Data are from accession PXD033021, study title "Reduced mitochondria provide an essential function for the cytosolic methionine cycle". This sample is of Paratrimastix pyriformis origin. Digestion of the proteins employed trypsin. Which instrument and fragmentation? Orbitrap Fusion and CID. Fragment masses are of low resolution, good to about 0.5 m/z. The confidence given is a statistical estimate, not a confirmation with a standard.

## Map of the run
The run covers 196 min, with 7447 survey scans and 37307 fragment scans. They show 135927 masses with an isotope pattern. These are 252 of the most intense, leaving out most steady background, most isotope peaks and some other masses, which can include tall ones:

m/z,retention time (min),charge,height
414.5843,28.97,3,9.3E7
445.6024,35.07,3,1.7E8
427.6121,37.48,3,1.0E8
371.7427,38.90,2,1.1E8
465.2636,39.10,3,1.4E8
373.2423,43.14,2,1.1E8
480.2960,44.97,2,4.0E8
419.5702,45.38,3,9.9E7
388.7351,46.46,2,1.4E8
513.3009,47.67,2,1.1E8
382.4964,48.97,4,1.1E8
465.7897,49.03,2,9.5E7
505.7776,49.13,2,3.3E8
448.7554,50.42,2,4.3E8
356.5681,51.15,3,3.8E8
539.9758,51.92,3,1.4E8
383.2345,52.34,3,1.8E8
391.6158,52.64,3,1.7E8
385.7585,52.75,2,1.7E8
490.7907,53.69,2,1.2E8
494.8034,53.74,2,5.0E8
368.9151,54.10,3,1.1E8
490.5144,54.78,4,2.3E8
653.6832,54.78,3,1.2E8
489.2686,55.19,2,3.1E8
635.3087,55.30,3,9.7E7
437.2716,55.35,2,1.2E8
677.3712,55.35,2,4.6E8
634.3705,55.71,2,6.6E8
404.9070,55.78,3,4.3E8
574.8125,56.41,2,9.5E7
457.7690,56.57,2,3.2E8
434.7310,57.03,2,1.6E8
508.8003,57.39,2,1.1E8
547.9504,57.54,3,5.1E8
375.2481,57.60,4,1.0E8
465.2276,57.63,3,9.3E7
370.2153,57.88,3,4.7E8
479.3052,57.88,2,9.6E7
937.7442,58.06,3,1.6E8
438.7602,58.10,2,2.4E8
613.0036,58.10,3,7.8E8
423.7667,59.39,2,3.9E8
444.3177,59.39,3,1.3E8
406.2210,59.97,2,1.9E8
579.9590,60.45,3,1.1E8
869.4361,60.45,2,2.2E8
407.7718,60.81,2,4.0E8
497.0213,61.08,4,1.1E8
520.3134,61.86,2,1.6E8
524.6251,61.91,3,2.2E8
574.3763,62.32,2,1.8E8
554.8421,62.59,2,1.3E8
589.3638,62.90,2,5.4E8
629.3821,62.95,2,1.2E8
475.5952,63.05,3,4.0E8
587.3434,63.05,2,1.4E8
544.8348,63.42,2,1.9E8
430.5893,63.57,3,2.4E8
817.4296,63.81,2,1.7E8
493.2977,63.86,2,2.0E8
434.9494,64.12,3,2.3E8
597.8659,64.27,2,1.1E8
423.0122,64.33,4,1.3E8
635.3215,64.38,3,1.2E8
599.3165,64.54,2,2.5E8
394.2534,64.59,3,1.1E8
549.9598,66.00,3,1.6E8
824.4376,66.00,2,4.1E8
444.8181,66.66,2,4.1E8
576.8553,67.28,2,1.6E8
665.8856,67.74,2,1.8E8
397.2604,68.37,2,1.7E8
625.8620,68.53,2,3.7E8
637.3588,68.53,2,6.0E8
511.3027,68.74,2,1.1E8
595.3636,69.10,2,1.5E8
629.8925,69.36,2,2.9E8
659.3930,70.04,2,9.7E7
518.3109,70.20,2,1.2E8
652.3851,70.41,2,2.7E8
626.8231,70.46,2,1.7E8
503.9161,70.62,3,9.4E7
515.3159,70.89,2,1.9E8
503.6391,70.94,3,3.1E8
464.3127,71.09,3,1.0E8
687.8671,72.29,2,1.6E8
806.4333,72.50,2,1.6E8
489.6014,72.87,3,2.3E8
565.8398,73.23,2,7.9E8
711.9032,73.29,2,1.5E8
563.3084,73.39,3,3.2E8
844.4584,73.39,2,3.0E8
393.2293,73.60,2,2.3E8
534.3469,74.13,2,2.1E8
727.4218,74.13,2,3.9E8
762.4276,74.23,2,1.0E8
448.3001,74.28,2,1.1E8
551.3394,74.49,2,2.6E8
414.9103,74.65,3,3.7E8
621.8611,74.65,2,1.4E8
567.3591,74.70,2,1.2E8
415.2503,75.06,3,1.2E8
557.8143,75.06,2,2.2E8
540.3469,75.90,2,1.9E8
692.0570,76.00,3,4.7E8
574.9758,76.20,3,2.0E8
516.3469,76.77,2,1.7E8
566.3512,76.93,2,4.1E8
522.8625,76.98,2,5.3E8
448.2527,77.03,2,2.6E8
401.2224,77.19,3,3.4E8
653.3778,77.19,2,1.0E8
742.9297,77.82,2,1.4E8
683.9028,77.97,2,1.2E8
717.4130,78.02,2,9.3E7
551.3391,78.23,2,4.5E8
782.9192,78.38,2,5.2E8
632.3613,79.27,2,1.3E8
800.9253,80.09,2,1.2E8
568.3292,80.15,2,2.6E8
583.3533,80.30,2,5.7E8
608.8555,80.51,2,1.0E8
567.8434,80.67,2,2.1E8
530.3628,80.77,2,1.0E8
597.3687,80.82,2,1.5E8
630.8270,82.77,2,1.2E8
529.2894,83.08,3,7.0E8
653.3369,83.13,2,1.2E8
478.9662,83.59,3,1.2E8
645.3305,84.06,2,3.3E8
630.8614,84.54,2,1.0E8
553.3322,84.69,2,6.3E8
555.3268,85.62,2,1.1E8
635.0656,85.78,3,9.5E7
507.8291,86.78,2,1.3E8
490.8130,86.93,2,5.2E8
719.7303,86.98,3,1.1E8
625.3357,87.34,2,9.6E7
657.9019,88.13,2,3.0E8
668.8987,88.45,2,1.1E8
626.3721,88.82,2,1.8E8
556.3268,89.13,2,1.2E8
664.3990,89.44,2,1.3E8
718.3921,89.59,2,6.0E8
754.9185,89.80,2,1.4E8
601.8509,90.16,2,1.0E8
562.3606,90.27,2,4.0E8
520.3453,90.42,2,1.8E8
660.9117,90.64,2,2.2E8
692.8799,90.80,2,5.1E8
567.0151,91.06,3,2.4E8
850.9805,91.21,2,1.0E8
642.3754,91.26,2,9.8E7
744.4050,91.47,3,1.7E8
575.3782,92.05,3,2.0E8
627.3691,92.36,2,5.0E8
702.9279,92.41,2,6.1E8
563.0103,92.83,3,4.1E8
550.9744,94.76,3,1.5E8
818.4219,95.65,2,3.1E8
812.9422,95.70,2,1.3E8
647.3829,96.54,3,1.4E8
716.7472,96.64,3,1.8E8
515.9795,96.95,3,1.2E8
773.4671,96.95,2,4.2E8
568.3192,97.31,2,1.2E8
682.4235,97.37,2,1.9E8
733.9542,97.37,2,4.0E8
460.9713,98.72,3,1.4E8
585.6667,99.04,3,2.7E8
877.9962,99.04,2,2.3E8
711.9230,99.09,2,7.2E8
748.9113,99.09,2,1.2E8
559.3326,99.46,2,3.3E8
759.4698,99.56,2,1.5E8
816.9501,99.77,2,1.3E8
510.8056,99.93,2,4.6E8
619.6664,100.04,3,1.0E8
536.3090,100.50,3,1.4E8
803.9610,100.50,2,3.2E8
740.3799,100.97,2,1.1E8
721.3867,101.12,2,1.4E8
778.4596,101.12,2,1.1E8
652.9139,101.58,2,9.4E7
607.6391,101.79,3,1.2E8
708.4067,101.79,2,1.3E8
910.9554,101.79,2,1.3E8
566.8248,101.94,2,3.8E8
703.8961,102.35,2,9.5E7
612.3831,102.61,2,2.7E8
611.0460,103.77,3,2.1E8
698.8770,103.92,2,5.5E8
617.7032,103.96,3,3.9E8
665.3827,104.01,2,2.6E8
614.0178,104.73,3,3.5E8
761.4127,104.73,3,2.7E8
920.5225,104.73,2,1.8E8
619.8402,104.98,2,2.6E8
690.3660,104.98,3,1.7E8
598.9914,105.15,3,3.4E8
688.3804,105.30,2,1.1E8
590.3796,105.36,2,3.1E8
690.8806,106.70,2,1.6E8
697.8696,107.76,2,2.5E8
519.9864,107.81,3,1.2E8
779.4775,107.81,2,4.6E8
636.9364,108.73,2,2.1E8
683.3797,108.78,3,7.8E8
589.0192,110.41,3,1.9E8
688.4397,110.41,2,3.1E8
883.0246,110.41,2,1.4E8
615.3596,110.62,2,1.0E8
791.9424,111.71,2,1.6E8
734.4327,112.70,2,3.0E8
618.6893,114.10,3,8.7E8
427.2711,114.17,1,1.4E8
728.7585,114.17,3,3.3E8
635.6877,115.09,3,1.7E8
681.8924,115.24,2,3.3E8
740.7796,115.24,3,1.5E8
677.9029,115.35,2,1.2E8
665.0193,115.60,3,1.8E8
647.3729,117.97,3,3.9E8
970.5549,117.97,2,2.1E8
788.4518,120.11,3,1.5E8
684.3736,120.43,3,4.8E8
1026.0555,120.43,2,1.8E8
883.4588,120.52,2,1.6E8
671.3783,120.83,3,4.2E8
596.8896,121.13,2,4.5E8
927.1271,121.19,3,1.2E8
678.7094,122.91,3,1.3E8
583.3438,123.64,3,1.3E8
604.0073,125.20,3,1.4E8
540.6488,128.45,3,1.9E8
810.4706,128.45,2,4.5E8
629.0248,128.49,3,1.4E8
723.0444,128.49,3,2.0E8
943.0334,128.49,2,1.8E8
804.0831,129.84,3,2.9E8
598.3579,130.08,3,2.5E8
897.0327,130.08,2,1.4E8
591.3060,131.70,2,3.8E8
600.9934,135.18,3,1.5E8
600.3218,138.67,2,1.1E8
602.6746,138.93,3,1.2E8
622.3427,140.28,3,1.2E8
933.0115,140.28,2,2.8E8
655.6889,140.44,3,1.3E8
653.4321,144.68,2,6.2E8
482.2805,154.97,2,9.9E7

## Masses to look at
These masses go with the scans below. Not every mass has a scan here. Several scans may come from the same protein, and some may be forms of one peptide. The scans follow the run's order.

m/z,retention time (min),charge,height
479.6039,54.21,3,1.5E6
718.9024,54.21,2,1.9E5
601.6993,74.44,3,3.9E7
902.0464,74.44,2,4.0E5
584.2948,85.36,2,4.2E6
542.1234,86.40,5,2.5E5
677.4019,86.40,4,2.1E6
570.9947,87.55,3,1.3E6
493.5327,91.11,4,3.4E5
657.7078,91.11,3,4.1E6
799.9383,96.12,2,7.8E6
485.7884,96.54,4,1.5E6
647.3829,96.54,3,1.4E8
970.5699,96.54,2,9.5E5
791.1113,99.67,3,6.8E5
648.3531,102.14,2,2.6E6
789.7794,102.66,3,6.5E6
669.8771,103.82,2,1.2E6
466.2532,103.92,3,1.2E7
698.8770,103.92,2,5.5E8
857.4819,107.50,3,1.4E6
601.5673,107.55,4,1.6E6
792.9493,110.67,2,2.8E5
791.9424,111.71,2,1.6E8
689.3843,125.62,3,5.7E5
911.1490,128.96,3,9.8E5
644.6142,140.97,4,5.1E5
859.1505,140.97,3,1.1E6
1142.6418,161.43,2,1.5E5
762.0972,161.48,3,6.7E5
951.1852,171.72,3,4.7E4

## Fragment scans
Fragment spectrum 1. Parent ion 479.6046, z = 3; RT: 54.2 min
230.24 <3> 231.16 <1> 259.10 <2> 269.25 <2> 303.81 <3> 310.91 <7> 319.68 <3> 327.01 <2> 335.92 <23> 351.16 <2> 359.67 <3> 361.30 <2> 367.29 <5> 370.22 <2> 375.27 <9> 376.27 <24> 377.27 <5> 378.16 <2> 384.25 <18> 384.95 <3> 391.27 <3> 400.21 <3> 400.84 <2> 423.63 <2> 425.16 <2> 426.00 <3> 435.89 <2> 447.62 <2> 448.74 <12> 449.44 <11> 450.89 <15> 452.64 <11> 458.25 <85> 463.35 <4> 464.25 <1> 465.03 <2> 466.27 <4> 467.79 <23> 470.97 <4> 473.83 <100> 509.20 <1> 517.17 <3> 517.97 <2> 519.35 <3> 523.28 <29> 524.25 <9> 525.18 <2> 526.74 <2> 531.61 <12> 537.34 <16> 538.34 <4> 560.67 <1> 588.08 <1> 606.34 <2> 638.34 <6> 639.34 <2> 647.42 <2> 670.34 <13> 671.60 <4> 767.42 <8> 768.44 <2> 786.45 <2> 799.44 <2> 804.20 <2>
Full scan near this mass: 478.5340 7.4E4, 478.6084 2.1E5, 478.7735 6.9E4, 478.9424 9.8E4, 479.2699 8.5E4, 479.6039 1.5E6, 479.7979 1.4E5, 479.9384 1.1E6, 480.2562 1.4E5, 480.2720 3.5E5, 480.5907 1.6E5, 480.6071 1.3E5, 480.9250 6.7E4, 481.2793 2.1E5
Fragment assignments:
  269.25 b3^2+
  319.68 b4^2+
  335.92 y3^2+
  367.29 b1
  375.27 b5-H2O^2+
  376.27 y1
  377.27 y1 M+1
  384.25 b5^2+
  400.21 y4^2+
  448.74 b6-H2O^2+
  450.89 y5^2+
  466.27 b2
  473.83 precursor-H2O^3+
  519.35 b3-H2O
  523.28 y2
  524.25 y2 M+1
  531.61 b7^2+
  537.34 b3
  538.34 b3 M+1
  638.34 b4
  639.34 b4 M+1
  670.34 y3
  767.42 b5
  768.44 b5 M+1
  799.44 y4
Call: [TMT6plex]-HVATEM[Oxidation]FK[TMT6plex] (almost certain, 99%)
From: 60S ribosomal protein L7a (PAPYR_7921, Q3SAE0)

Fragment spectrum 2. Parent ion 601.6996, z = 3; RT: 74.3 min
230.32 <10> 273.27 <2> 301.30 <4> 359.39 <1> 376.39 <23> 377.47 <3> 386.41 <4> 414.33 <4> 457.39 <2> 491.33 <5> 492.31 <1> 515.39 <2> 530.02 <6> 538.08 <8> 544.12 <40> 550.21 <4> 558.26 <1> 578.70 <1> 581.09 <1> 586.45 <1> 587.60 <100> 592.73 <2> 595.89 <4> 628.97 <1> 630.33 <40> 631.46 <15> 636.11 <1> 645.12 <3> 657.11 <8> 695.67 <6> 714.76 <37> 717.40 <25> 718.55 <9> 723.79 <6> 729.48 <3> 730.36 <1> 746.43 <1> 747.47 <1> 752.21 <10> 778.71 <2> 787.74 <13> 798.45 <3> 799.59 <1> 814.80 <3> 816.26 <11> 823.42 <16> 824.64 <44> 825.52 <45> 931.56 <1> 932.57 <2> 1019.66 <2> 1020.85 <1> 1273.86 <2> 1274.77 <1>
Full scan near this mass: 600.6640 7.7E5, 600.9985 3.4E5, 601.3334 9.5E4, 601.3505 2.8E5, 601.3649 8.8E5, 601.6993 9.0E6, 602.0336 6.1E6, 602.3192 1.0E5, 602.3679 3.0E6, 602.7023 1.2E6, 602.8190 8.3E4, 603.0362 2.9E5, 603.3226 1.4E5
Fragment assignments:
  301.30 b1
  376.39 y1
  377.47 y1 M+1
  386.41 a2
  414.33 b2
  491.33 y2
  492.31 y2 M+1
  515.39 b3
  538.08 y5^2+
  544.12 b6^2+
  587.60 y6^2+
  595.89 precursor-H2O^3+
  630.33 b4
  631.46 b4 M+1
  645.12 y7^2+
  657.11 b8^2+
  695.67 y8^2+
  714.76 b9^2+
  717.40 y4
  718.55 y4 M+1
  729.48 b5
  730.36 b5 M+1
  752.21 y9^2+
Call: [TMT6plex]-ALTDVK[TMT6plex]PEDK[TMT6plex] (almost certain, 99%)
From: 60S ribosomal protein L7a (PAPYR_7921, Q3SAE0)

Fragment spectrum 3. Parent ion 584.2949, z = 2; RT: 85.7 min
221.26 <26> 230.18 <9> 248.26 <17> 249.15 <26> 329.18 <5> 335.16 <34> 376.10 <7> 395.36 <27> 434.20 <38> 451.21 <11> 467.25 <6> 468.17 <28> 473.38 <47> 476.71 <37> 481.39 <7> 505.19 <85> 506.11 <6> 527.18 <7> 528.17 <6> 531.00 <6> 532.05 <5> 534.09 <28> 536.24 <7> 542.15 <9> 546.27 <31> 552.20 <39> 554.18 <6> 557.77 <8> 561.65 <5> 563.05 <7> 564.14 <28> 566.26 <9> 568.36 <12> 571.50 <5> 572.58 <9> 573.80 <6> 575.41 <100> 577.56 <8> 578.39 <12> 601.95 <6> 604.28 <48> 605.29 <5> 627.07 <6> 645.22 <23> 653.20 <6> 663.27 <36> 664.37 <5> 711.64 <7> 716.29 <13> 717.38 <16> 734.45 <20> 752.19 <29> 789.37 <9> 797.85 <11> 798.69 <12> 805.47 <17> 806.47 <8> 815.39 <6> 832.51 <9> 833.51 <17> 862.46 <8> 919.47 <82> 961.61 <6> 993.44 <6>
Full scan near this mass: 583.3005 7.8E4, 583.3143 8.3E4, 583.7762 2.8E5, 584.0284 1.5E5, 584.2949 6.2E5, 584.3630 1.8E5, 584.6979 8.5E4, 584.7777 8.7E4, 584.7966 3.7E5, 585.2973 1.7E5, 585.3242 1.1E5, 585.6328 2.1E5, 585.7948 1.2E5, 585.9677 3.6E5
Fragment assignments:
  221.26 a2
  249.15 b2
  335.16 y2
  434.20 y3
  451.21 b4
  505.19 y4
  506.11 y4 M+1
  536.24 a5
  546.27 b5-H2O
  564.14 b5
  575.41 precursor-H2O^2+
  604.28 y5
  605.29 y5 M+1
  645.22 b6-H2O
  663.27 b6
  664.37 b6 M+1
  716.29 b7-H2O
  717.38 y6
  734.45 b7
  805.47 a8
  832.51 y7
  833.51 b8
  919.47 y8
  993.44 b9
Call: TFSDLVAVC[Carbamidomethyl]R (almost certain, 99%)
From: 60S ribosomal protein L7a (PAPYR_7921, Q3SAE0)

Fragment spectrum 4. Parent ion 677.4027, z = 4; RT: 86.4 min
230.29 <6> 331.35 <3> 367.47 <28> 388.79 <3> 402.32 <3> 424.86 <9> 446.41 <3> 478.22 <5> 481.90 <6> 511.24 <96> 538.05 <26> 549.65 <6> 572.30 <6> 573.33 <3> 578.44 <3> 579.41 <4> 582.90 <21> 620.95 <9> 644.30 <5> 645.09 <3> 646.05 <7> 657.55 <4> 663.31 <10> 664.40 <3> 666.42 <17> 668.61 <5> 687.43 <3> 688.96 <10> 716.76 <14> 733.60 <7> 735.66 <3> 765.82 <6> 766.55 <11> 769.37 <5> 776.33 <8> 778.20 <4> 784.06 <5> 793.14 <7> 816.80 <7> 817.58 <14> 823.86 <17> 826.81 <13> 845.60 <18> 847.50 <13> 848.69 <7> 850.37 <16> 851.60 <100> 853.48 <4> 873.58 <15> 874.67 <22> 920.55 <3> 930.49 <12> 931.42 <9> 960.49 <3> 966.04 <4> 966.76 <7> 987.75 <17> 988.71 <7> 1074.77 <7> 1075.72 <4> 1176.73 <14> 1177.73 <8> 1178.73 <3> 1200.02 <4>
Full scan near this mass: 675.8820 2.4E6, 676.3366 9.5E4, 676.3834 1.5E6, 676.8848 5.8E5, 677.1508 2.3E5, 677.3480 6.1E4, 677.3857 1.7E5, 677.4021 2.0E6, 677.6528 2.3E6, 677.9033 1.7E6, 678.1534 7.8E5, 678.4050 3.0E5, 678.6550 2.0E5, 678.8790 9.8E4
Fragment assignments:
  331.35 b1
  367.47 y2^2+
  402.32 b2
  424.86 y3^2+
  538.05 y5^2+
  620.95 y10^3+
  663.31 b4
  664.40 b4 M+1
  716.76 y6^2+
  733.60 y2
  776.33 b5
  823.86 y8^2+
  847.50 b6
  930.49 y10^2+ or b13^2+
  960.49 b7
  966.04 y11^2+
  987.75 b14^2+
  1074.77 y5
  1075.72 y5 M+1
  1176.73 b9
  1177.73 b9 M+1
Call: [TMT6plex]-TATC[Carbamidomethyl]LALTDVK[TMT6plex]PEDK[TMT6plex]K[TMT6plex] (almost certain, 99%)
From: 60S ribosomal protein L7a (PAPYR_7921, Q3SAE0)

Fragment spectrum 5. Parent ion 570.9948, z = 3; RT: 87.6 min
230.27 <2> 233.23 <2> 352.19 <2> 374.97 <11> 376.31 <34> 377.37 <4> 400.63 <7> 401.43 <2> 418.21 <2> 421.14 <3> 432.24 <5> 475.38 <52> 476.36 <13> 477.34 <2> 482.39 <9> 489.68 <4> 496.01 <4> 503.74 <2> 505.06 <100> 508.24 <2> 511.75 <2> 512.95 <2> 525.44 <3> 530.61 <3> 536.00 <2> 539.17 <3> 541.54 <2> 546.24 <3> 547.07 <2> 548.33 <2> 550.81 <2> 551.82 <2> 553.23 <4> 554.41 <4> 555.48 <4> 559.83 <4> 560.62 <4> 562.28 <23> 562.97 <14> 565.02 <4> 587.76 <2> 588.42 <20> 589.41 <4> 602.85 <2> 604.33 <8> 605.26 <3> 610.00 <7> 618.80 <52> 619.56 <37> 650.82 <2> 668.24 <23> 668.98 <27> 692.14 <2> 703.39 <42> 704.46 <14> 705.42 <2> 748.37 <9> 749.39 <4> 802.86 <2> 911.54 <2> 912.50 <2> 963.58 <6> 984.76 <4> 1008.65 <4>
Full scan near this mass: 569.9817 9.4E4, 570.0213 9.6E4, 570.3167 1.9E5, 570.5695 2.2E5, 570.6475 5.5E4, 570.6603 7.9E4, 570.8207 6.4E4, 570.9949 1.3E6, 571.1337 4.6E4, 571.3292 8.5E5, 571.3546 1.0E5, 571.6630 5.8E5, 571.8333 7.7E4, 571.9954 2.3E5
Fragment assignments:
  352.19 b4^2+
  374.97 y4^2+
  376.31 y1
  377.37 y1 M+1
  475.38 y2
  476.36 y2 M+1
  482.39 b6^2+
  505.06 y6^2+
  554.41 y7^2+
  562.28 b7^2+
  588.42 y3
  589.41 y3 M+1
  604.33 b3
  605.26 b3 M+1
  618.80 b8^2+
  668.24 b9^2+ or y9-H2O^2+
  703.39 b4
  704.46 b4 M+1
  748.37 y4
  749.39 y4 M+1
  911.54 y5
  963.58 b6
  1008.65 y6
Call: K[TMT6plex]MDVPYC[Carbamidomethyl]IVK[TMT6plex] (highly likely, 90%) / [TMT6plex]-KMDVPYC[Carbamidomethyl]IVK[TMT6plex] (less likely, 5%)
From: 60S ribosomal protein L7a (PAPYR_7921, Q3SAE0)

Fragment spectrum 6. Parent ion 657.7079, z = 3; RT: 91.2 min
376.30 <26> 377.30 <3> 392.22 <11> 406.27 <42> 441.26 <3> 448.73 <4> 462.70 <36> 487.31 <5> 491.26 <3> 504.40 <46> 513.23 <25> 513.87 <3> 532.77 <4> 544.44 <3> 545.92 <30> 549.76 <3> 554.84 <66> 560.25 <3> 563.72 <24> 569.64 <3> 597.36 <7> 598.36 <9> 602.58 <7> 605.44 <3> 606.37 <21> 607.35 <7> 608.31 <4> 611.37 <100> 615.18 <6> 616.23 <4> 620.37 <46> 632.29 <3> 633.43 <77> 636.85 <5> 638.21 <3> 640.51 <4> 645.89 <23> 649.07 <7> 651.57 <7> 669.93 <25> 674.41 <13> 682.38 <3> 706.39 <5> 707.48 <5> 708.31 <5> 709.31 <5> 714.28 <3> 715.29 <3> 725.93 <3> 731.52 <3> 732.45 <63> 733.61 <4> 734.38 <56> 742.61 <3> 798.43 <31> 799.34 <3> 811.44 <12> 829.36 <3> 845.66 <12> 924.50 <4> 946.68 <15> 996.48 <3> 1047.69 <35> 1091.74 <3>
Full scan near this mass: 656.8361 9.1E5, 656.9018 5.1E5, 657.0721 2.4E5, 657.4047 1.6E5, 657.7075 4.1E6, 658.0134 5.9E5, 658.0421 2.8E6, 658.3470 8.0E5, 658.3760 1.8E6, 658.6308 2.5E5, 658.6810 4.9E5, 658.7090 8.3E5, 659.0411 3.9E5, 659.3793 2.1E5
Fragment assignments:
  376.30 y1
  377.30 y1 M+1
  406.27 b5^2+
  462.70 b6^2+
  504.40 y2
  513.23 b7^2+
  554.84 b8-H2O^2+
  563.72 b8^2+
  611.37 b9-H2O^2+
  620.37 b9^2+
  633.43 y3
  669.93 b10^2+
  674.41 b4
  732.45 y4
  733.61 y4 M+1
  734.38 b11^2+
  798.43 b12^2+
  811.44 b5
  845.66 y5
  924.50 b6
  946.68 y6
  1047.69 y7
Call: [TMT6plex]-C[Carbamidomethyl]GLNHITTLVEQK[TMT6plex] (almost certain, 99%)
From: 60S ribosomal protein L7a (PAPYR_7921, Q3SAE0)

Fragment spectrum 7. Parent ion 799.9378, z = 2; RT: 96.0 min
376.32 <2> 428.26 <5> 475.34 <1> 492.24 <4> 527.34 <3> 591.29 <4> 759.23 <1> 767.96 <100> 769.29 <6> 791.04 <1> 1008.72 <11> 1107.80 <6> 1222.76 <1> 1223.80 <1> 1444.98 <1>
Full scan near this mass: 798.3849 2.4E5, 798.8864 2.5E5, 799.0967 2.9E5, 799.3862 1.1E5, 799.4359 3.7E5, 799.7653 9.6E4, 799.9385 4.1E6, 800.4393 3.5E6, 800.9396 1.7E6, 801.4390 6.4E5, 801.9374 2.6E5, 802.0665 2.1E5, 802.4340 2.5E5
Compared with scan 5, the neutral mass is about 112.10 Da lighter. Recurring here: scan 5's y1, y2 and y6. Moved by the same mass: that scan's b3 to 492.24 (b2 here), b4 to 591.29 (b3 here).
Fragment assignments:
  376.32 y1
  475.34 y2
  492.24 b2
  591.29 b3
  1008.72 y6
  1107.80 y7
  1222.76 y8
  1223.80 b8
Call: [TMT6plex]-M[Oxidation]DVPYC[Carbamidomethyl]IVK[TMT6plex] (almost certain, 99%)
From: 60S ribosomal protein L7a (PAPYR_7921, Q3SAE0)

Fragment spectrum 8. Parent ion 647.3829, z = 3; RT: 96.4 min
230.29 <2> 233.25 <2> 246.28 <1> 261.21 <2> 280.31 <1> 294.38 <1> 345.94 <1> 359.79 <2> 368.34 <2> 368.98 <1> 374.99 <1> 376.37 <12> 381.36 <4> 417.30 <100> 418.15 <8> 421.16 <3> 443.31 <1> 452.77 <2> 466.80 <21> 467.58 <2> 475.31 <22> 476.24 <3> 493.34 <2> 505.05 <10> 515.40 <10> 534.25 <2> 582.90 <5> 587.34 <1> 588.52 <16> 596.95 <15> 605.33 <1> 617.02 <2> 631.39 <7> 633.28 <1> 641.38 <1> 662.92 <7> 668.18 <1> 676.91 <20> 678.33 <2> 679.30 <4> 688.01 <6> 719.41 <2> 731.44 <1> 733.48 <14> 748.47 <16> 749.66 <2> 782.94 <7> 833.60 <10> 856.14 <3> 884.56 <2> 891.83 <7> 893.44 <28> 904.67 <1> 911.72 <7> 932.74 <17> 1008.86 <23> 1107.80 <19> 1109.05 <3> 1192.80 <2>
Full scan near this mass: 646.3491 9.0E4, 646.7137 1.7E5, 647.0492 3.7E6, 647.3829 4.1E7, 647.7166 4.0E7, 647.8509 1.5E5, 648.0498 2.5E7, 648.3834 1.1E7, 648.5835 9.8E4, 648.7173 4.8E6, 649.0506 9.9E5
Compared with scan 5, this peptide measures about 229.16 Da heavier. Shared peaks include scan 5's y1, y2, y3, y4, y5, y6 and y6^2+. Shifted by that mass, divided by the ion's charge: that scan's b3 to 833.60, b4 to 932.74, b4^2+ to 466.80, b6^2+ to 596.95, b7^2+ to 676.91.
Fragment assignments:
  376.37 y1
  417.30 b3^2+
  466.80 b4^2+
  475.31 y2
  476.24 y2 M+1
  505.05 y6^2+
  515.40 b5^2+
  588.52 y3
  596.95 b6^2+
  676.91 b7^2+
  733.48 b8^2+
  748.47 y4
  749.66 y4 M+1
  782.94 b9^2+
  833.60 b3
  911.72 y5
  932.74 b4
  1008.86 y6
  1107.80 y7
Call: [TMT6plex]-K[TMT6plex]MDVPYC[Carbamidomethyl]IVK[TMT6plex] (almost certain, 99%)
From: 60S ribosomal protein L7a (PAPYR_7921, Q3SAE0)

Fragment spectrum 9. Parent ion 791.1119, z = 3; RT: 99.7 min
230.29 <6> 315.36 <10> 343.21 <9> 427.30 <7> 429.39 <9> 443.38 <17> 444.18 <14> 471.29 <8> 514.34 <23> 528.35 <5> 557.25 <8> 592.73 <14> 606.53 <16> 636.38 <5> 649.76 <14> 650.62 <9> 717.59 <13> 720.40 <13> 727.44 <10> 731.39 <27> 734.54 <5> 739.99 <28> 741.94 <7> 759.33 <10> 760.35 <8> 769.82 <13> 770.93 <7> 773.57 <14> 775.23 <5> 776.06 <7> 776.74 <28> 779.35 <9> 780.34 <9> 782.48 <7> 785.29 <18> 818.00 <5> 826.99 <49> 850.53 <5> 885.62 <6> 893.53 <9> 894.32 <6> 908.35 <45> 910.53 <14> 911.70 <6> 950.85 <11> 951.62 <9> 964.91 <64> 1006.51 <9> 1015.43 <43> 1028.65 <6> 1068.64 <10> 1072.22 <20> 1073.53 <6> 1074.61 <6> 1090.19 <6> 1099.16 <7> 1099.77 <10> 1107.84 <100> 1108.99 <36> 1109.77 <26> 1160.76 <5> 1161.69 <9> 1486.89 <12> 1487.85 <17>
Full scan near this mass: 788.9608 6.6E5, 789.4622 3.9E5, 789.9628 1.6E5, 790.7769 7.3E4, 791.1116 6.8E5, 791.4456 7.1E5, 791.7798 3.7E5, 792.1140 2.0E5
Fragment assignments:
  315.36 a1
  343.21 b1
  427.30 y4-NH3
  443.38 a2 or b4^2+
  471.29 b2
  528.35 b3
  557.25 y5
  606.53 b7^2+
  649.76 b8^2+
  720.40 y6
  731.39 b9^2+
  785.29 precursor-H2O^3+
  885.62 b4
  893.53 y7-NH3
  908.35 b11^2+
  910.53 y7
  911.70 y7 M+1
  950.85 y14^2+
  964.91 b12^2+
  1015.43 y15^2+
  1073.53 y8
  1090.19 b15-H2O^2+
  1099.16 b15^2+
  1160.76 y9
  1486.89 y12
Call: [TMT6plex]-IQGK[TMT6plex]PTQSYW[Trp->Kynurenin]YLPTAR (highly likely, 90%)
From: Transmembrane protein (PAPYR_2626, A0ABQ8US48)

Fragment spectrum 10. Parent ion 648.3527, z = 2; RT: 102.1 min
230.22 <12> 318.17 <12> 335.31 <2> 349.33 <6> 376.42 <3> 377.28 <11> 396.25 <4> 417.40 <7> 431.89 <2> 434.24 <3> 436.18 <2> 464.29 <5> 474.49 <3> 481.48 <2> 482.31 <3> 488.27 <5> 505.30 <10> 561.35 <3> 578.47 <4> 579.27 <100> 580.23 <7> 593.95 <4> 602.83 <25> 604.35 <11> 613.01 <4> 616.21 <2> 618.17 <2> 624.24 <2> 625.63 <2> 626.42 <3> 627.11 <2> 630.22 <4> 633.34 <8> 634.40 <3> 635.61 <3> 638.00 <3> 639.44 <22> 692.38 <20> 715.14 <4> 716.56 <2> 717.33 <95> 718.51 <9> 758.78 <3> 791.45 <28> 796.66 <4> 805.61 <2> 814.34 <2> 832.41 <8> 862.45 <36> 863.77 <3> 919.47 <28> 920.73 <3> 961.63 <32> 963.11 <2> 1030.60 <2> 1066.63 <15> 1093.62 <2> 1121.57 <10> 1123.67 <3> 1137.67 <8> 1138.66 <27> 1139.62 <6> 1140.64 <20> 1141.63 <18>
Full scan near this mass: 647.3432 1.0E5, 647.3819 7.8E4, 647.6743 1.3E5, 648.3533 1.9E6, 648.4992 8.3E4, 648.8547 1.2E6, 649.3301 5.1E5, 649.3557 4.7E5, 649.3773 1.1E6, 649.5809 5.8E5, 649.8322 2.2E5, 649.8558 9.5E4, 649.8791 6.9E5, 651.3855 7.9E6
Against scan 3, this peptide measures about 128.12 Da heavier. Shared peaks include scan 3's y3, y4, y5, y6, y7 and y8. Shifted by that mass: scan 3's b2 to 377.28 (b1 here), b4 to 579.27 (b3 here), b5 to 692.38 (b4 here), b6 to 791.45 (b5 here), b7 to 862.45 (b6 here).
Fragment assignments:
  318.17 y2-NH3
  349.33 a1
  377.28 b1
  434.24 y3
  436.18 a2
  464.29 b2
  488.27 y4-NH3
  505.30 y4
  561.35 b3-H2O
  579.27 b3
  580.23 b3 M+1
  604.35 y5
  639.44 precursor-H2O^2+
  692.38 b4
  717.33 y6
  718.51 y6 M+1
  791.45 b5
  814.34 y7-H2O
  832.41 y7
  862.45 b6
  919.47 y8
  961.63 b7
  1093.62 a8
  1121.57 b8
Call: [TMT6plex]-FSDLVAVC[Carbamidomethyl]R (almost certain, 99%)
From: 60S ribosomal protein L7a (PAPYR_7921, Q3SAE0)

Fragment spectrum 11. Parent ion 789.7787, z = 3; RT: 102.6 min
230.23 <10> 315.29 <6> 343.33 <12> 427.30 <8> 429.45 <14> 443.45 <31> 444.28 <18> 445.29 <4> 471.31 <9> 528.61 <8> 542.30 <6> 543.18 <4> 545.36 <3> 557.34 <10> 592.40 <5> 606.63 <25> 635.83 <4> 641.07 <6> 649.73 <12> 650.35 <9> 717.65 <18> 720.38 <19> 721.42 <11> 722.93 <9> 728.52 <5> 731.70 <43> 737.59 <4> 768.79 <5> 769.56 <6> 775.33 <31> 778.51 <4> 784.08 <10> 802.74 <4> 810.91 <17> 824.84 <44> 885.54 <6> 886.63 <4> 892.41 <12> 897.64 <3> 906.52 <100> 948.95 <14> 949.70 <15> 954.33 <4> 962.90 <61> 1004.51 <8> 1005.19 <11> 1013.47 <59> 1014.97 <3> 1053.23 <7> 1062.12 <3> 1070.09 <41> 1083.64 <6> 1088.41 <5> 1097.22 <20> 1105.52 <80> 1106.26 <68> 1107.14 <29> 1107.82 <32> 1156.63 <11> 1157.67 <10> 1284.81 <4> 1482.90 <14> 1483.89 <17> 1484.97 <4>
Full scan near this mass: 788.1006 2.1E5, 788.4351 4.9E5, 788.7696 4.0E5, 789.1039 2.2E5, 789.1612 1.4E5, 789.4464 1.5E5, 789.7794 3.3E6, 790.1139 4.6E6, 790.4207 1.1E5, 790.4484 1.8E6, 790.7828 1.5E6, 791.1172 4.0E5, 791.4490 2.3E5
Against scan 9, the neutral mass is about 4.00 Da lighter. The peaks in common include scan 9's b1, b2, b4, b7^2+, b8^2+, b9^2+, y5 and y6. Moved by the same mass, divided by the ion's charge: that scan's b12^2+ to 962.90, b15^2+ to 1097.22, y7 to 906.52, y9 to 1156.63, y12 to 1482.90.
Fragment assignments:
  315.29 a1
  343.33 b1
  427.30 y4-NH3
  443.45 b4^2+ or a2
  444.28 y4
  445.29 y4 M+1
  471.31 b2
  542.30 b6^2+
  557.34 y5
  606.63 b7^2+
  641.07 b8-H2O^2+
  649.73 b8^2+
  720.38 y6
  721.42 y6 M+1
  731.70 b9^2+
  784.08 precursor-H2O^3+
  824.84 b10^2+
  885.54 b4
  886.63 b4 M+1
  906.52 y7
  948.95 y14^2+
  962.90 b12^2+
  1013.47 y15^2+
  1083.64 b6
  1097.22 b15^2+
  1156.63 y9
  1157.67 y9 M+1
  1284.81 y10
  1482.90 y12
Call: [TMT6plex]-IQGK[TMT6plex]PTQSYWYLPTAR (almost certain, 99%)
From: Transmembrane protein (PAPYR_2626, A0ABQ8US48)

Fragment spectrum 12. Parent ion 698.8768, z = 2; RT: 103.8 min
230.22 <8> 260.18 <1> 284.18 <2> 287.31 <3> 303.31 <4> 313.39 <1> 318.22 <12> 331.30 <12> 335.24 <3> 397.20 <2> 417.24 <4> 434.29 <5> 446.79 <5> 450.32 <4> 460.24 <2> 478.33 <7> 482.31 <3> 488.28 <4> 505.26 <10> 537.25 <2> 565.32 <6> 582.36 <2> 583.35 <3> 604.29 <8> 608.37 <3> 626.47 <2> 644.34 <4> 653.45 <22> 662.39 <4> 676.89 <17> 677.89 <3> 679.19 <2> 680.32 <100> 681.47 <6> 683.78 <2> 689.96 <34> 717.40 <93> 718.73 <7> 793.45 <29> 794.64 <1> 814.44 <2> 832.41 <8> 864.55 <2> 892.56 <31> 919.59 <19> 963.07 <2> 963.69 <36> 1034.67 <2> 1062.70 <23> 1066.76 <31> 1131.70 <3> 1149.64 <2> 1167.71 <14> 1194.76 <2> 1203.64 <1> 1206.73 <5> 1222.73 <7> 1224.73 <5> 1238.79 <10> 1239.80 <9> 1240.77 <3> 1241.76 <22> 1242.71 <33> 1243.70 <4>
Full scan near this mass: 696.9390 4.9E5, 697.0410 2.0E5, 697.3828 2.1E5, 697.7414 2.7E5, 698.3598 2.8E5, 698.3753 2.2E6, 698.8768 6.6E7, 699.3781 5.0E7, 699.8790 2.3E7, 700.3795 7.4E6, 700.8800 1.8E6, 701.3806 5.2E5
Compared with scan 3, this peptide measures about 229.16 Da heavier. Recurring here: that scan's y2, y3, y4, y5, y6, y7 and y8. Moved by the same mass: scan 3's b2 to 478.33, b4 to 680.32, b5 to 793.45, b6 to 892.56, b7 to 963.69.
Fragment assignments:
  303.31 a1
  318.22 y2-NH3
  331.30 b1
  335.24 y2
  417.24 y3-NH3
  434.29 y3
  450.32 a2
  478.33 b2
  488.28 y4-NH3
  505.26 y4
  565.32 b3
  604.29 y5
  662.39 b4-H2O
  680.32 b4
  681.47 b4 M+1
  689.96 precursor-H2O^2+
  717.40 y6
  793.45 b5
  794.64 b5 M+1
  832.41 y7
  864.55 a6
  892.56 b6
  919.59 y8
  963.69 b7
  1062.70 b8
  1066.76 y9
  1222.73 b9
Call: [TMT6plex]-TFSDLVAVC[Carbamidomethyl]R (almost certain, 99%)
From: 60S ribosomal protein L7a (PAPYR_7921, Q3SAE0)

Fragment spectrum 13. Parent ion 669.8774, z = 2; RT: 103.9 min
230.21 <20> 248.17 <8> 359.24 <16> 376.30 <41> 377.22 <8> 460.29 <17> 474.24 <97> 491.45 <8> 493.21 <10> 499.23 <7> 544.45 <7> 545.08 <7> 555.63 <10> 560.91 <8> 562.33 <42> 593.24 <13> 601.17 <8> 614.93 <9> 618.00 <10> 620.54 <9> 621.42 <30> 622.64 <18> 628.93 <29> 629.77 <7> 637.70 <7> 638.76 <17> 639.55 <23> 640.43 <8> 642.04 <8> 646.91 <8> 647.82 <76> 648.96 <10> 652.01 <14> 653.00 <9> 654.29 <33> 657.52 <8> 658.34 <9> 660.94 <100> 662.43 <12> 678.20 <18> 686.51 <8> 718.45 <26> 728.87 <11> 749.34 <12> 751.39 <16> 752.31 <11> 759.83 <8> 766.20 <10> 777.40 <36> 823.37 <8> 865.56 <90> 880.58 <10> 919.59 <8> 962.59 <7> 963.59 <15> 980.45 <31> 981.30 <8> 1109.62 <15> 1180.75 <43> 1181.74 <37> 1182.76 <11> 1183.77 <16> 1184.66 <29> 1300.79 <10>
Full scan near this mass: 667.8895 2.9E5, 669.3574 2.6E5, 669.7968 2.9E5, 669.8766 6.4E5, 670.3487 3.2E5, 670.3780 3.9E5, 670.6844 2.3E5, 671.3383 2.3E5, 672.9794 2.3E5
Fragment assignments:
  359.24 b1
  376.30 y1
  377.22 y1 M+1
  474.24 b2
  544.45 y2-H2O
  562.33 y2
  593.24 a3
  621.42 b3
  660.94 precursor-H2O^2+
  678.20 b4
  718.45 y4
  777.40 b5
  865.56 y5
  962.59 y6-H2O
  963.59 b6 or y6-NH3
  980.45 y6
  981.30 y6 M+1
Call: [TMT6plex]-EDFGVWK[TMT6plex] (almost certain, 99%)
From: Tyrosine-protein kinase ephrin type A/B receptor-like domain-containing protein (PAPYR_8490, A0ABQ8UAH5)

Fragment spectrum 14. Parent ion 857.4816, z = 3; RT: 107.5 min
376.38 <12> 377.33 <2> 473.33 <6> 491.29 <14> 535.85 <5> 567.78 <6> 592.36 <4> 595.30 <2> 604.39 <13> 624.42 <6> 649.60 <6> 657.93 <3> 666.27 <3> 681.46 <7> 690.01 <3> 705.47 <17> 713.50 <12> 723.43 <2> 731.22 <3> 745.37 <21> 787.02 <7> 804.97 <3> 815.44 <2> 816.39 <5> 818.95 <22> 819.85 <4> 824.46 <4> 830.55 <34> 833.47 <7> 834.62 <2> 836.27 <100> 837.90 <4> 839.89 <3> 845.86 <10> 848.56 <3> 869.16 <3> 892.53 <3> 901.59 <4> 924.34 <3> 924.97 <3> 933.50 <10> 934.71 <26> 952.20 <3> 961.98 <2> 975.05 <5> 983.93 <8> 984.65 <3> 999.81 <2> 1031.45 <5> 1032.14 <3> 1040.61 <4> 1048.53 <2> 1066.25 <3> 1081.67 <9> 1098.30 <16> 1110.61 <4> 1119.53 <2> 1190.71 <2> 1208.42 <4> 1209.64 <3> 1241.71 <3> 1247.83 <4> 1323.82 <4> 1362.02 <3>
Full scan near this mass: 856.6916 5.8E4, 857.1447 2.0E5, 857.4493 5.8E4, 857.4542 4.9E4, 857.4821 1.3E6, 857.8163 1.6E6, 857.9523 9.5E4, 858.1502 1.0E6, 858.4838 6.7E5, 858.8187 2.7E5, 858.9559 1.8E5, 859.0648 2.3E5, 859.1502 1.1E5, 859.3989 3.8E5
Fragment assignments:
  376.38 y1
  473.33 y2-H2O
  491.29 y2
  604.39 y3
  624.42 b7^2+
  681.46 b8^2+
  705.47 y4
  745.37 b9^2+
  818.95 b10^2+
  833.47 y5
  834.62 y5 M+1
  933.50 b12^2+
  934.71 y6
  983.93 b13^2+
  1040.61 b14^2+
  1081.67 y7
  1098.30 b15^2+
  1247.83 b7
  1323.82 y9
Call: [TMT6plex]-M[Oxidation]K[TMT6plex]TPAMINQFTQTLDK[TMT6plex] (about even, 55%) / [TMT6plex]-MK[TMT6plex]TPAM[Oxidation]INQFTQTLDK[TMT6plex] (about even, 40%)
From: 60S ribosomal protein L7a (PAPYR_7921, Q3SAE0)

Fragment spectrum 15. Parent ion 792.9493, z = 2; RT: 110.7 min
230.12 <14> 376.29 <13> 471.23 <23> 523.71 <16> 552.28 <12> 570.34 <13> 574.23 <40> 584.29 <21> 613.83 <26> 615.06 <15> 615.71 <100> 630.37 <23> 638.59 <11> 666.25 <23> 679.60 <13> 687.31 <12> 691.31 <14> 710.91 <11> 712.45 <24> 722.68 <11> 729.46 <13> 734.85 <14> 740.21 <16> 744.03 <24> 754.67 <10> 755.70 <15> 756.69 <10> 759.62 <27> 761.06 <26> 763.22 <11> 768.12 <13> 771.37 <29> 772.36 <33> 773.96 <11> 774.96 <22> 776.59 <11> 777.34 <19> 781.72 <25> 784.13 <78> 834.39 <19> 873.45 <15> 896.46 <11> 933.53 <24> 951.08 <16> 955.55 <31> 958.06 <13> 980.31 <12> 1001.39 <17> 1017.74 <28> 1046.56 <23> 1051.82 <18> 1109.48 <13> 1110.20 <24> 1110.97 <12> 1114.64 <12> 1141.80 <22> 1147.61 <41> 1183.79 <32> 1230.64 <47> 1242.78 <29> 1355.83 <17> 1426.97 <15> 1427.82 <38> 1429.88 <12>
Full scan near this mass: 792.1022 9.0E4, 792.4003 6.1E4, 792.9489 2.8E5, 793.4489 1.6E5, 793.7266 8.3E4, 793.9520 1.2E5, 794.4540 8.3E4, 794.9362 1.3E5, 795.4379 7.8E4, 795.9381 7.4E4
Fragment assignments:
  471.23 b3
  584.29 b4
  630.37 y5
  712.45 b5
  759.62 y6
  784.13 precursor-H2O^2+
  873.45 y7
  955.55 b7
  1001.39 y8
  1114.64 y9
  1183.79 b9
  1242.78 y11
Call: [TMT6plex]-LGALQNEVENLR (almost certain, 99%)
From: Kinesin motor domain-containing protein (PAPYR_7616, A0ABQ8UHS4)

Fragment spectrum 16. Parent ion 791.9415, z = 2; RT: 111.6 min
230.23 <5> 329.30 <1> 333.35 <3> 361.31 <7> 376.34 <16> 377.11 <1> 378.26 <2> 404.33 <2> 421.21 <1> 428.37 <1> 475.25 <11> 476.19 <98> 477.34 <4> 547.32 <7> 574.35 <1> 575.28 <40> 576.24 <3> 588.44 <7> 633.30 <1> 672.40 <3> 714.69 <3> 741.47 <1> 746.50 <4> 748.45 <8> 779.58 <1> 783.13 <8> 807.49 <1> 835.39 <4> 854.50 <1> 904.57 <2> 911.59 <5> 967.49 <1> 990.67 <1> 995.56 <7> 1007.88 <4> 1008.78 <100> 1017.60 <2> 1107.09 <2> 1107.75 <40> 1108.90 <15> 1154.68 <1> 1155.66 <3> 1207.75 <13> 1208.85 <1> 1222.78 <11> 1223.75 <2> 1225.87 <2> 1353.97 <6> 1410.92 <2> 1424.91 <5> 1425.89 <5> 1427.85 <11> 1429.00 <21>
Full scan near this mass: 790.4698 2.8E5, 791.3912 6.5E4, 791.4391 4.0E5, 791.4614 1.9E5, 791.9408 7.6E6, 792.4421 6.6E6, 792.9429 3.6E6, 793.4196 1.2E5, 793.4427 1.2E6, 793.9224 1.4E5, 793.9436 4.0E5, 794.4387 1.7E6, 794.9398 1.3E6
Against scan 7, the neutral mass is about 15.99 Da lighter. Shared peaks include that scan's y1, y2, y6, y7 and y8. Moved by the same mass: that scan's b2 to 476.19, b3 to 575.28, b8 to 1207.75.
Fragment assignments:
  333.35 a1
  361.31 b1
  376.34 y1
  475.25 y2
  476.19 b2
  477.34 b2 M+1
  547.32 a3
  575.28 b3
  576.24 b3 M+1
  588.44 y3
  672.40 b4
  748.45 y4
  783.13 precursor-H2O^2+
  835.39 b5
  911.59 y5
  995.56 b6
  1008.78 y6
  1107.75 y7
  1108.90 y7 M+1
  1207.75 b8
  1208.85 b8 M+1
  1222.78 y8
  1223.75 y8 M+1
Call: [TMT6plex]-MDVPYC[Carbamidomethyl]IVK[TMT6plex] (almost certain, 99%)
From: 60S ribosomal protein L7a (PAPYR_7921, Q3SAE0)

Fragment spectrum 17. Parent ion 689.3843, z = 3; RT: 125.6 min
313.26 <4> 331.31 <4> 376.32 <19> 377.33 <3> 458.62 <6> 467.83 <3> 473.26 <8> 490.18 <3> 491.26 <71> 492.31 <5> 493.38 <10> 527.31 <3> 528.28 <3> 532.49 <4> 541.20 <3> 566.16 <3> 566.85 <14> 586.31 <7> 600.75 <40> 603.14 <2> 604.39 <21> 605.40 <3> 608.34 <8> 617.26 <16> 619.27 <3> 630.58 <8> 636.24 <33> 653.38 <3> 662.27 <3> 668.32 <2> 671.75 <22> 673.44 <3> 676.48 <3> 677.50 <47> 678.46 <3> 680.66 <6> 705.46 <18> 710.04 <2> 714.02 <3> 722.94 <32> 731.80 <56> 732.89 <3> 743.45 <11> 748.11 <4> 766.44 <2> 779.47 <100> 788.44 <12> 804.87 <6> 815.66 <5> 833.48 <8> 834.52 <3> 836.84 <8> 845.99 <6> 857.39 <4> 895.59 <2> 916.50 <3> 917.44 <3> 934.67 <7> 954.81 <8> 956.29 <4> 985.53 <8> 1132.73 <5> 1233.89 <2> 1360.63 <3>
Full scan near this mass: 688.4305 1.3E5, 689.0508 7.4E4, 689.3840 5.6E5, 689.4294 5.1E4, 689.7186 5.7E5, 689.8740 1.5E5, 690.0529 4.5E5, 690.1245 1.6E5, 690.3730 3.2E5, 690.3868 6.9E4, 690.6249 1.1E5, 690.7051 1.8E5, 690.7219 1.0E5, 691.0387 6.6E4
Fragment assignments:
  331.31 b1
  376.32 y1
  377.33 y1 M+1
  467.83 y6^2+
  491.26 y2
  492.31 y2 M+1
  493.38 b7^2+
  566.85 b8^2+
  604.39 y3
  608.34 b9-H2O^2+
  617.26 b9^2+
  705.46 y4
  722.94 b11-H2O^2+
  731.80 b11^2+
  743.45 b5
  779.47 b12-H2O^2+
  788.44 b12^2+
  833.48 y5
  834.52 y5 M+1
  845.99 b13^2+
  916.50 y6-H2O
  934.67 y6
  985.53 b7
  1132.73 b8
Call: [TMT6plex]-TPAMINQFTQTLDK[TMT6plex] (almost certain, 99%)
From: 60S ribosomal protein L7a (PAPYR_7921, Q3SAE0)

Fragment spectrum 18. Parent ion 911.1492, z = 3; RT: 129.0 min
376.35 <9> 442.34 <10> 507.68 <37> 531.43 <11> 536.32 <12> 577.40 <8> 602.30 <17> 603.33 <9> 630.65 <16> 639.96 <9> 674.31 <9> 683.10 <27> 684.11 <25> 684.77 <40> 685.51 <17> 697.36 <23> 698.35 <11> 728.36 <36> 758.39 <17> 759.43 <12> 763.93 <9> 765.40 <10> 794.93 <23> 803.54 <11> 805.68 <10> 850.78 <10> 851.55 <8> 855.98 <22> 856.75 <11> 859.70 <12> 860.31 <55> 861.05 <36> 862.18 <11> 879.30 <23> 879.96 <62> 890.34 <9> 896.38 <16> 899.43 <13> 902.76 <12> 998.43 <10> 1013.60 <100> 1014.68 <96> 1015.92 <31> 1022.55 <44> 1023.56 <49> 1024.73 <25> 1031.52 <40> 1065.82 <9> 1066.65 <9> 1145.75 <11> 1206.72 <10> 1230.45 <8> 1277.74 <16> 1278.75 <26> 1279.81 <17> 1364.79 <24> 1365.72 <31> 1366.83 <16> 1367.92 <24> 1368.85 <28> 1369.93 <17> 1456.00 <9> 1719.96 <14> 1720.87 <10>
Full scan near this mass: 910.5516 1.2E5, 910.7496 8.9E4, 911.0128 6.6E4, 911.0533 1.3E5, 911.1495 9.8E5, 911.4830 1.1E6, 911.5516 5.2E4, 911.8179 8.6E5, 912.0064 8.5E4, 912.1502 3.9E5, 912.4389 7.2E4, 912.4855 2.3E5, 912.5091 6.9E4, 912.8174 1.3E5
Fragment assignments:
  507.68 y11^2+
  531.43 y5
  577.40 b3
  602.30 y6
  603.33 y6 M+1
  684.77 y15^2+
  728.36 y16^2+
  758.39 y8
  803.54 b14^2+
  805.68 b5
  860.31 b15^2+
  899.43 b16-H2O^2+ or y10-NH3
  1013.60 y11
  1022.55 b7
  1065.82 b20^2+
  1206.72 b9
  1277.74 b10
  1364.79 b11
  1367.92 y15
Call: [TMT6plex]-TFVLDGC[Carbamidomethyl]PSASPSGLPSAGVASAVVR (highly likely, 90%)
From: Kinesin motor domain-containing protein (PAPYR_7616, A0ABQ8UHS4)

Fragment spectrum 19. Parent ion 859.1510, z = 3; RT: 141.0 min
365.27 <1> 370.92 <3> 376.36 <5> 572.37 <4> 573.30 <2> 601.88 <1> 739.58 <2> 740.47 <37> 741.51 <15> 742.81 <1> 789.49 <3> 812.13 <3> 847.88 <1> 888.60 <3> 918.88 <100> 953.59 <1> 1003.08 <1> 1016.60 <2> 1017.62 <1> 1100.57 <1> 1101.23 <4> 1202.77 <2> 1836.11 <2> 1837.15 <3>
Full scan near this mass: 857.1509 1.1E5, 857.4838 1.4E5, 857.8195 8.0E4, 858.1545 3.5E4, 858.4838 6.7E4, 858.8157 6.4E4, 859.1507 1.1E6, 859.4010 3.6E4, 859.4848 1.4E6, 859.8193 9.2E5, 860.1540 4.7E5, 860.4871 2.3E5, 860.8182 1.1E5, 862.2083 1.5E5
Fragment assignments:
  365.27 a1
  370.92 y5^2+
  376.36 y1
  572.37 y3
  573.30 y3 M+1
  740.47 y5
  741.51 y5 M+1
  789.49 b5
  812.13 b11^2+
  888.60 b6
  918.88 b13^2+
  953.59 y7
  1016.60 b7
  1017.62 b7 M+1
  1202.77 b8
  1836.11 b13
Call: [TMT6plex]-YSPLVVQWYQENVPAPVK[TMT6plex] (highly likely, 90%)
From: Transmembrane protein (PAPYR_2626, A0ABQ8US48)

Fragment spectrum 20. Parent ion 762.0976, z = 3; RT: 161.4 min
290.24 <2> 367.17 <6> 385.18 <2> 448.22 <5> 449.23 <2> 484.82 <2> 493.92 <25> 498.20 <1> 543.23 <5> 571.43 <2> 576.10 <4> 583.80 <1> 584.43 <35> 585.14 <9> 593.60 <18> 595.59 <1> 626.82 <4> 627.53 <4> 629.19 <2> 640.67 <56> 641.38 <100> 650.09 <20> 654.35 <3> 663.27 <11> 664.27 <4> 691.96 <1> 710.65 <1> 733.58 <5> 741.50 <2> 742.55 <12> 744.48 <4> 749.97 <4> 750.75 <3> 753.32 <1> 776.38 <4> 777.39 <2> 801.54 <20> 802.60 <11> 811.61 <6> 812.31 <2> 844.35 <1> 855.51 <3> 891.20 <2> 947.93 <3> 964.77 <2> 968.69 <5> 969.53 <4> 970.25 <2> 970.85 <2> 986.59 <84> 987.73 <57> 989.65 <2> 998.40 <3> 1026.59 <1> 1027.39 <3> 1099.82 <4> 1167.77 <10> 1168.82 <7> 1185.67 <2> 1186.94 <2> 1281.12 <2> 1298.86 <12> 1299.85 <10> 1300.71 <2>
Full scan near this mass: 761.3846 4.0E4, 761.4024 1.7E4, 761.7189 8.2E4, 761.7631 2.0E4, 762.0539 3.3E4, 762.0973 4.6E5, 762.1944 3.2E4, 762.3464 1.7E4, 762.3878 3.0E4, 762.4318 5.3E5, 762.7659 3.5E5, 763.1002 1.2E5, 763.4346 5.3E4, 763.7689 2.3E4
Fragment assignments:
  448.22 y4
  449.23 y4 M+1
  493.92 y9^2+
  584.43 b9-H2O^2+
  593.60 b9^2+
  640.67 b10-H2O^2+
  650.09 b10^2+
  654.35 b4
  663.27 y6
  664.27 y6 M+1
  733.58 y14-H2O^2+
  742.55 y14^2+
  776.38 y7
  777.39 y7 M+1
  801.54 b5
  802.60 b5 M+1
  811.61 b13^2+
  986.59 y9
  987.73 y9 M+1
  1167.77 b9-H2O
  1168.82 b9-H2O M+1
  1185.67 b9
  1298.86 b10
  1299.85 b10 M+1
Call: [TMT6plex]-LPTLFPEGTIPILSQGTDR (almost certain, 99%)
From: poly(ADP-ribose) glycohydrolase (PAPYR_186, A0ABQ8V1K3)

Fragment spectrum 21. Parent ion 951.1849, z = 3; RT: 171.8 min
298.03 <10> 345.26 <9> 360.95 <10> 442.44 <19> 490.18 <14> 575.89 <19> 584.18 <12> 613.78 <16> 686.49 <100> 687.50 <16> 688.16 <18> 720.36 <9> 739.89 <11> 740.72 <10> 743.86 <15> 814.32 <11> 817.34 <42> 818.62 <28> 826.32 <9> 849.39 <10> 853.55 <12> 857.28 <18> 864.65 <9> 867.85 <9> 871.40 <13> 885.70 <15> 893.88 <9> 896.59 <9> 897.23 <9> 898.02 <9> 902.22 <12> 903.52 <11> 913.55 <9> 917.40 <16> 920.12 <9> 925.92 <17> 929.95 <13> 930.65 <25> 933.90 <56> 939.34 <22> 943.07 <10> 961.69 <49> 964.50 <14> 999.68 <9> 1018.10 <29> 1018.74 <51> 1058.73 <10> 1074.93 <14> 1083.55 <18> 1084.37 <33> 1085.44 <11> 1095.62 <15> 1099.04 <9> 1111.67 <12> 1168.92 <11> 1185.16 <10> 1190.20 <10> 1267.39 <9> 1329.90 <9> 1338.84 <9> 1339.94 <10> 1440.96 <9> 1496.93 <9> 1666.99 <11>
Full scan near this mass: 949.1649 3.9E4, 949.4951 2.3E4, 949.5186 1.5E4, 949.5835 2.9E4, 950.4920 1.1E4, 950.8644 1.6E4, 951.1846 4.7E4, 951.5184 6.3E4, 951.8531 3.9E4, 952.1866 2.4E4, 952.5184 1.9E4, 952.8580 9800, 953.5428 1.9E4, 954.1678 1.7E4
Fragment assignments:
  442.44 b2
  490.18 y3
  686.49 y5
  687.50 y5 M+1
  814.32 y15^2+
  817.34 y6
  913.55 y7-NH3
  930.65 y7
  961.69 b18^2+
  1018.10 b19^2+
  1058.73 y9
  1074.93 b20-H2O^2+
  1083.55 b20^2+
  1111.67 y10-H2O
  1168.92 b9
  1338.84 b11
  1496.93 b13
Call: [TMT6plex]-VLPPINASFGLTGPEAGALMPVEWR (highly likely, 90%)
From: N-acetyltransferase domain-containing protein (PAPYR_1974, A0ABQ8URD7)

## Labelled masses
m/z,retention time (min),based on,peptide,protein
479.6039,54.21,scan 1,[TMT6plex]-HVATEM[Oxidation]FK[TMT6plex],60S ribosomal protein L7a (Q3SAE0)
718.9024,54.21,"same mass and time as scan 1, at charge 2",[TMT6plex]-HVATEM[Oxidation]FK[TMT6plex],60S ribosomal protein L7a (Q3SAE0)
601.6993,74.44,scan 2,[TMT6plex]-ALTDVK[TMT6plex]PEDK[TMT6plex],60S ribosomal protein L7a (Q3SAE0)
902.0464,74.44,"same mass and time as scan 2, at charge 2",[TMT6plex]-ALTDVK[TMT6plex]PEDK[TMT6plex],60S ribosomal protein L7a (Q3SAE0)
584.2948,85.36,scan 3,TFSDLVAVC[Carbamidomethyl]R,60S ribosomal protein L7a (Q3SAE0)
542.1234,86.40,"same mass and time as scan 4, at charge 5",[TMT6plex]-TATC[Carbamidomethyl]LALTDVK[TMT6plex]PEDK[TMT6plex]K[TMT6plex],60S ribosomal protein L7a (Q3SAE0)
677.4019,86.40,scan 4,[TMT6plex]-TATC[Carbamidomethyl]LALTDVK[TMT6plex]PEDK[TMT6plex]K[TMT6plex],60S ribosomal protein L7a (Q3SAE0)
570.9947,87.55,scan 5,K[TMT6plex]MDVPYC[Carbamidomethyl]IVK[TMT6plex] (site uncertain),60S ribosomal protein L7a (Q3SAE0)
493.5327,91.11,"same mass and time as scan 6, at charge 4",[TMT6plex]-C[Carbamidomethyl]GLNHITTLVEQK[TMT6plex],60S ribosomal protein L7a (Q3SAE0)
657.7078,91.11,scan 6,[TMT6plex]-C[Carbamidomethyl]GLNHITTLVEQK[TMT6plex],60S ribosomal protein L7a (Q3SAE0)
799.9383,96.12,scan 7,[TMT6plex]-M[Oxidation]DVPYC[Carbamidomethyl]IVK[TMT6plex],60S ribosomal protein L7a (Q3SAE0)
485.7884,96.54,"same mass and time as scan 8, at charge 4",[TMT6plex]-K[TMT6plex]MDVPYC[Carbamidomethyl]IVK[TMT6plex],60S ribosomal protein L7a (Q3SAE0)
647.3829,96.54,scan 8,[TMT6plex]-K[TMT6plex]MDVPYC[Carbamidomethyl]IVK[TMT6plex],60S ribosomal protein L7a (Q3SAE0)
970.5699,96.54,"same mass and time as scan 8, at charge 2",[TMT6plex]-K[TMT6plex]MDVPYC[Carbamidomethyl]IVK[TMT6plex],60S ribosomal protein L7a (Q3SAE0)
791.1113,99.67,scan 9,[TMT6plex]-IQGK[TMT6plex]PTQSYW[Trp->Kynurenin]YLPTAR,Transmembrane protein (A0ABQ8US48)
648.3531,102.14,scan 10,[TMT6plex]-FSDLVAVC[Carbamidomethyl]R,60S ribosomal protein L7a (Q3SAE0)
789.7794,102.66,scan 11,[TMT6plex]-IQGK[TMT6plex]PTQSYWYLPTAR,Transmembrane protein (A0ABQ8US48)
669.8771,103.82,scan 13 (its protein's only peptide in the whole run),[TMT6plex]-EDFGVWK[TMT6plex],Tyrosine-protein kinase ephrin type A/B receptor-like domain-containing protein (A0ABQ8UAH5) (rests on one peptide)
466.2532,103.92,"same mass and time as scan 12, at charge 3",[TMT6plex]-TFSDLVAVC[Carbamidomethyl]R,60S ribosomal protein L7a (Q3SAE0)
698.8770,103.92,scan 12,[TMT6plex]-TFSDLVAVC[Carbamidomethyl]R,60S ribosomal protein L7a (Q3SAE0)
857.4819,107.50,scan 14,[TMT6plex]-M[Oxidation]K[TMT6plex]TPAMINQFTQTLDK[TMT6plex] (site uncertain),60S ribosomal protein L7a (Q3SAE0)
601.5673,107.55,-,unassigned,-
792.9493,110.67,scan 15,[TMT6plex]-LGALQNEVENLR,Kinesin motor domain-containing protein (A0ABQ8UHS4)
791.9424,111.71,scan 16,[TMT6plex]-MDVPYC[Carbamidomethyl]IVK[TMT6plex],60S ribosomal protein L7a (Q3SAE0)
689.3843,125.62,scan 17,[TMT6plex]-TPAMINQFTQTLDK[TMT6plex],60S ribosomal protein L7a (Q3SAE0)
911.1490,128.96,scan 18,[TMT6plex]-TFVLDGC[Carbamidomethyl]PSASPSGLPSAGVASAVVR,Kinesin motor domain-containing protein (A0ABQ8UHS4)
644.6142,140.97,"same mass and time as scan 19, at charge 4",[TMT6plex]-YSPLVVQWYQENVPAPVK[TMT6plex],Transmembrane protein (A0ABQ8US48)
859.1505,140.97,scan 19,[TMT6plex]-YSPLVVQWYQENVPAPVK[TMT6plex],Transmembrane protein (A0ABQ8US48)
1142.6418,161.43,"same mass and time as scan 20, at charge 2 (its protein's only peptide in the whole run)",[TMT6plex]-LPTLFPEGTIPILSQGTDR,poly(ADP-ribose) glycohydrolase (A0ABQ8V1K3) (rests on one peptide)
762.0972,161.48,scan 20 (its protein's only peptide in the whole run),[TMT6plex]-LPTLFPEGTIPILSQGTDR,poly(ADP-ribose) glycohydrolase (A0ABQ8V1K3) (rests on one peptide)
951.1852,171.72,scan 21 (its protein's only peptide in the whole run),[TMT6plex]-VLPPINASFGLTGPEAGALMPVEWR,N-acetyltransferase domain-containing protein (A0ABQ8URD7) (rests on one peptide)

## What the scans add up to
- Scans 1, 2, 3, 4, 5, 6, 7, 8, 10, 12, 14, 16 and 17: 10 peptides of 60S ribosomal protein L7a (PAPYR_7921, Q3SAE0). These scans cover residues 74-97, 138-150, 176-185 and 198-223 of its 267 residues.
- Scans 9, 11 and 19: 2 peptides of Transmembrane protein (PAPYR_2626, A0ABQ8US48). These scans cover residues 234-251 and 352-367 of its 374 residues.
- Scans 15 and 18: 2 peptides of Kinesin motor domain-containing protein (PAPYR_7616, A0ABQ8UHS4). These scans cover residues 387-398 and 669-694 of its 768 residues.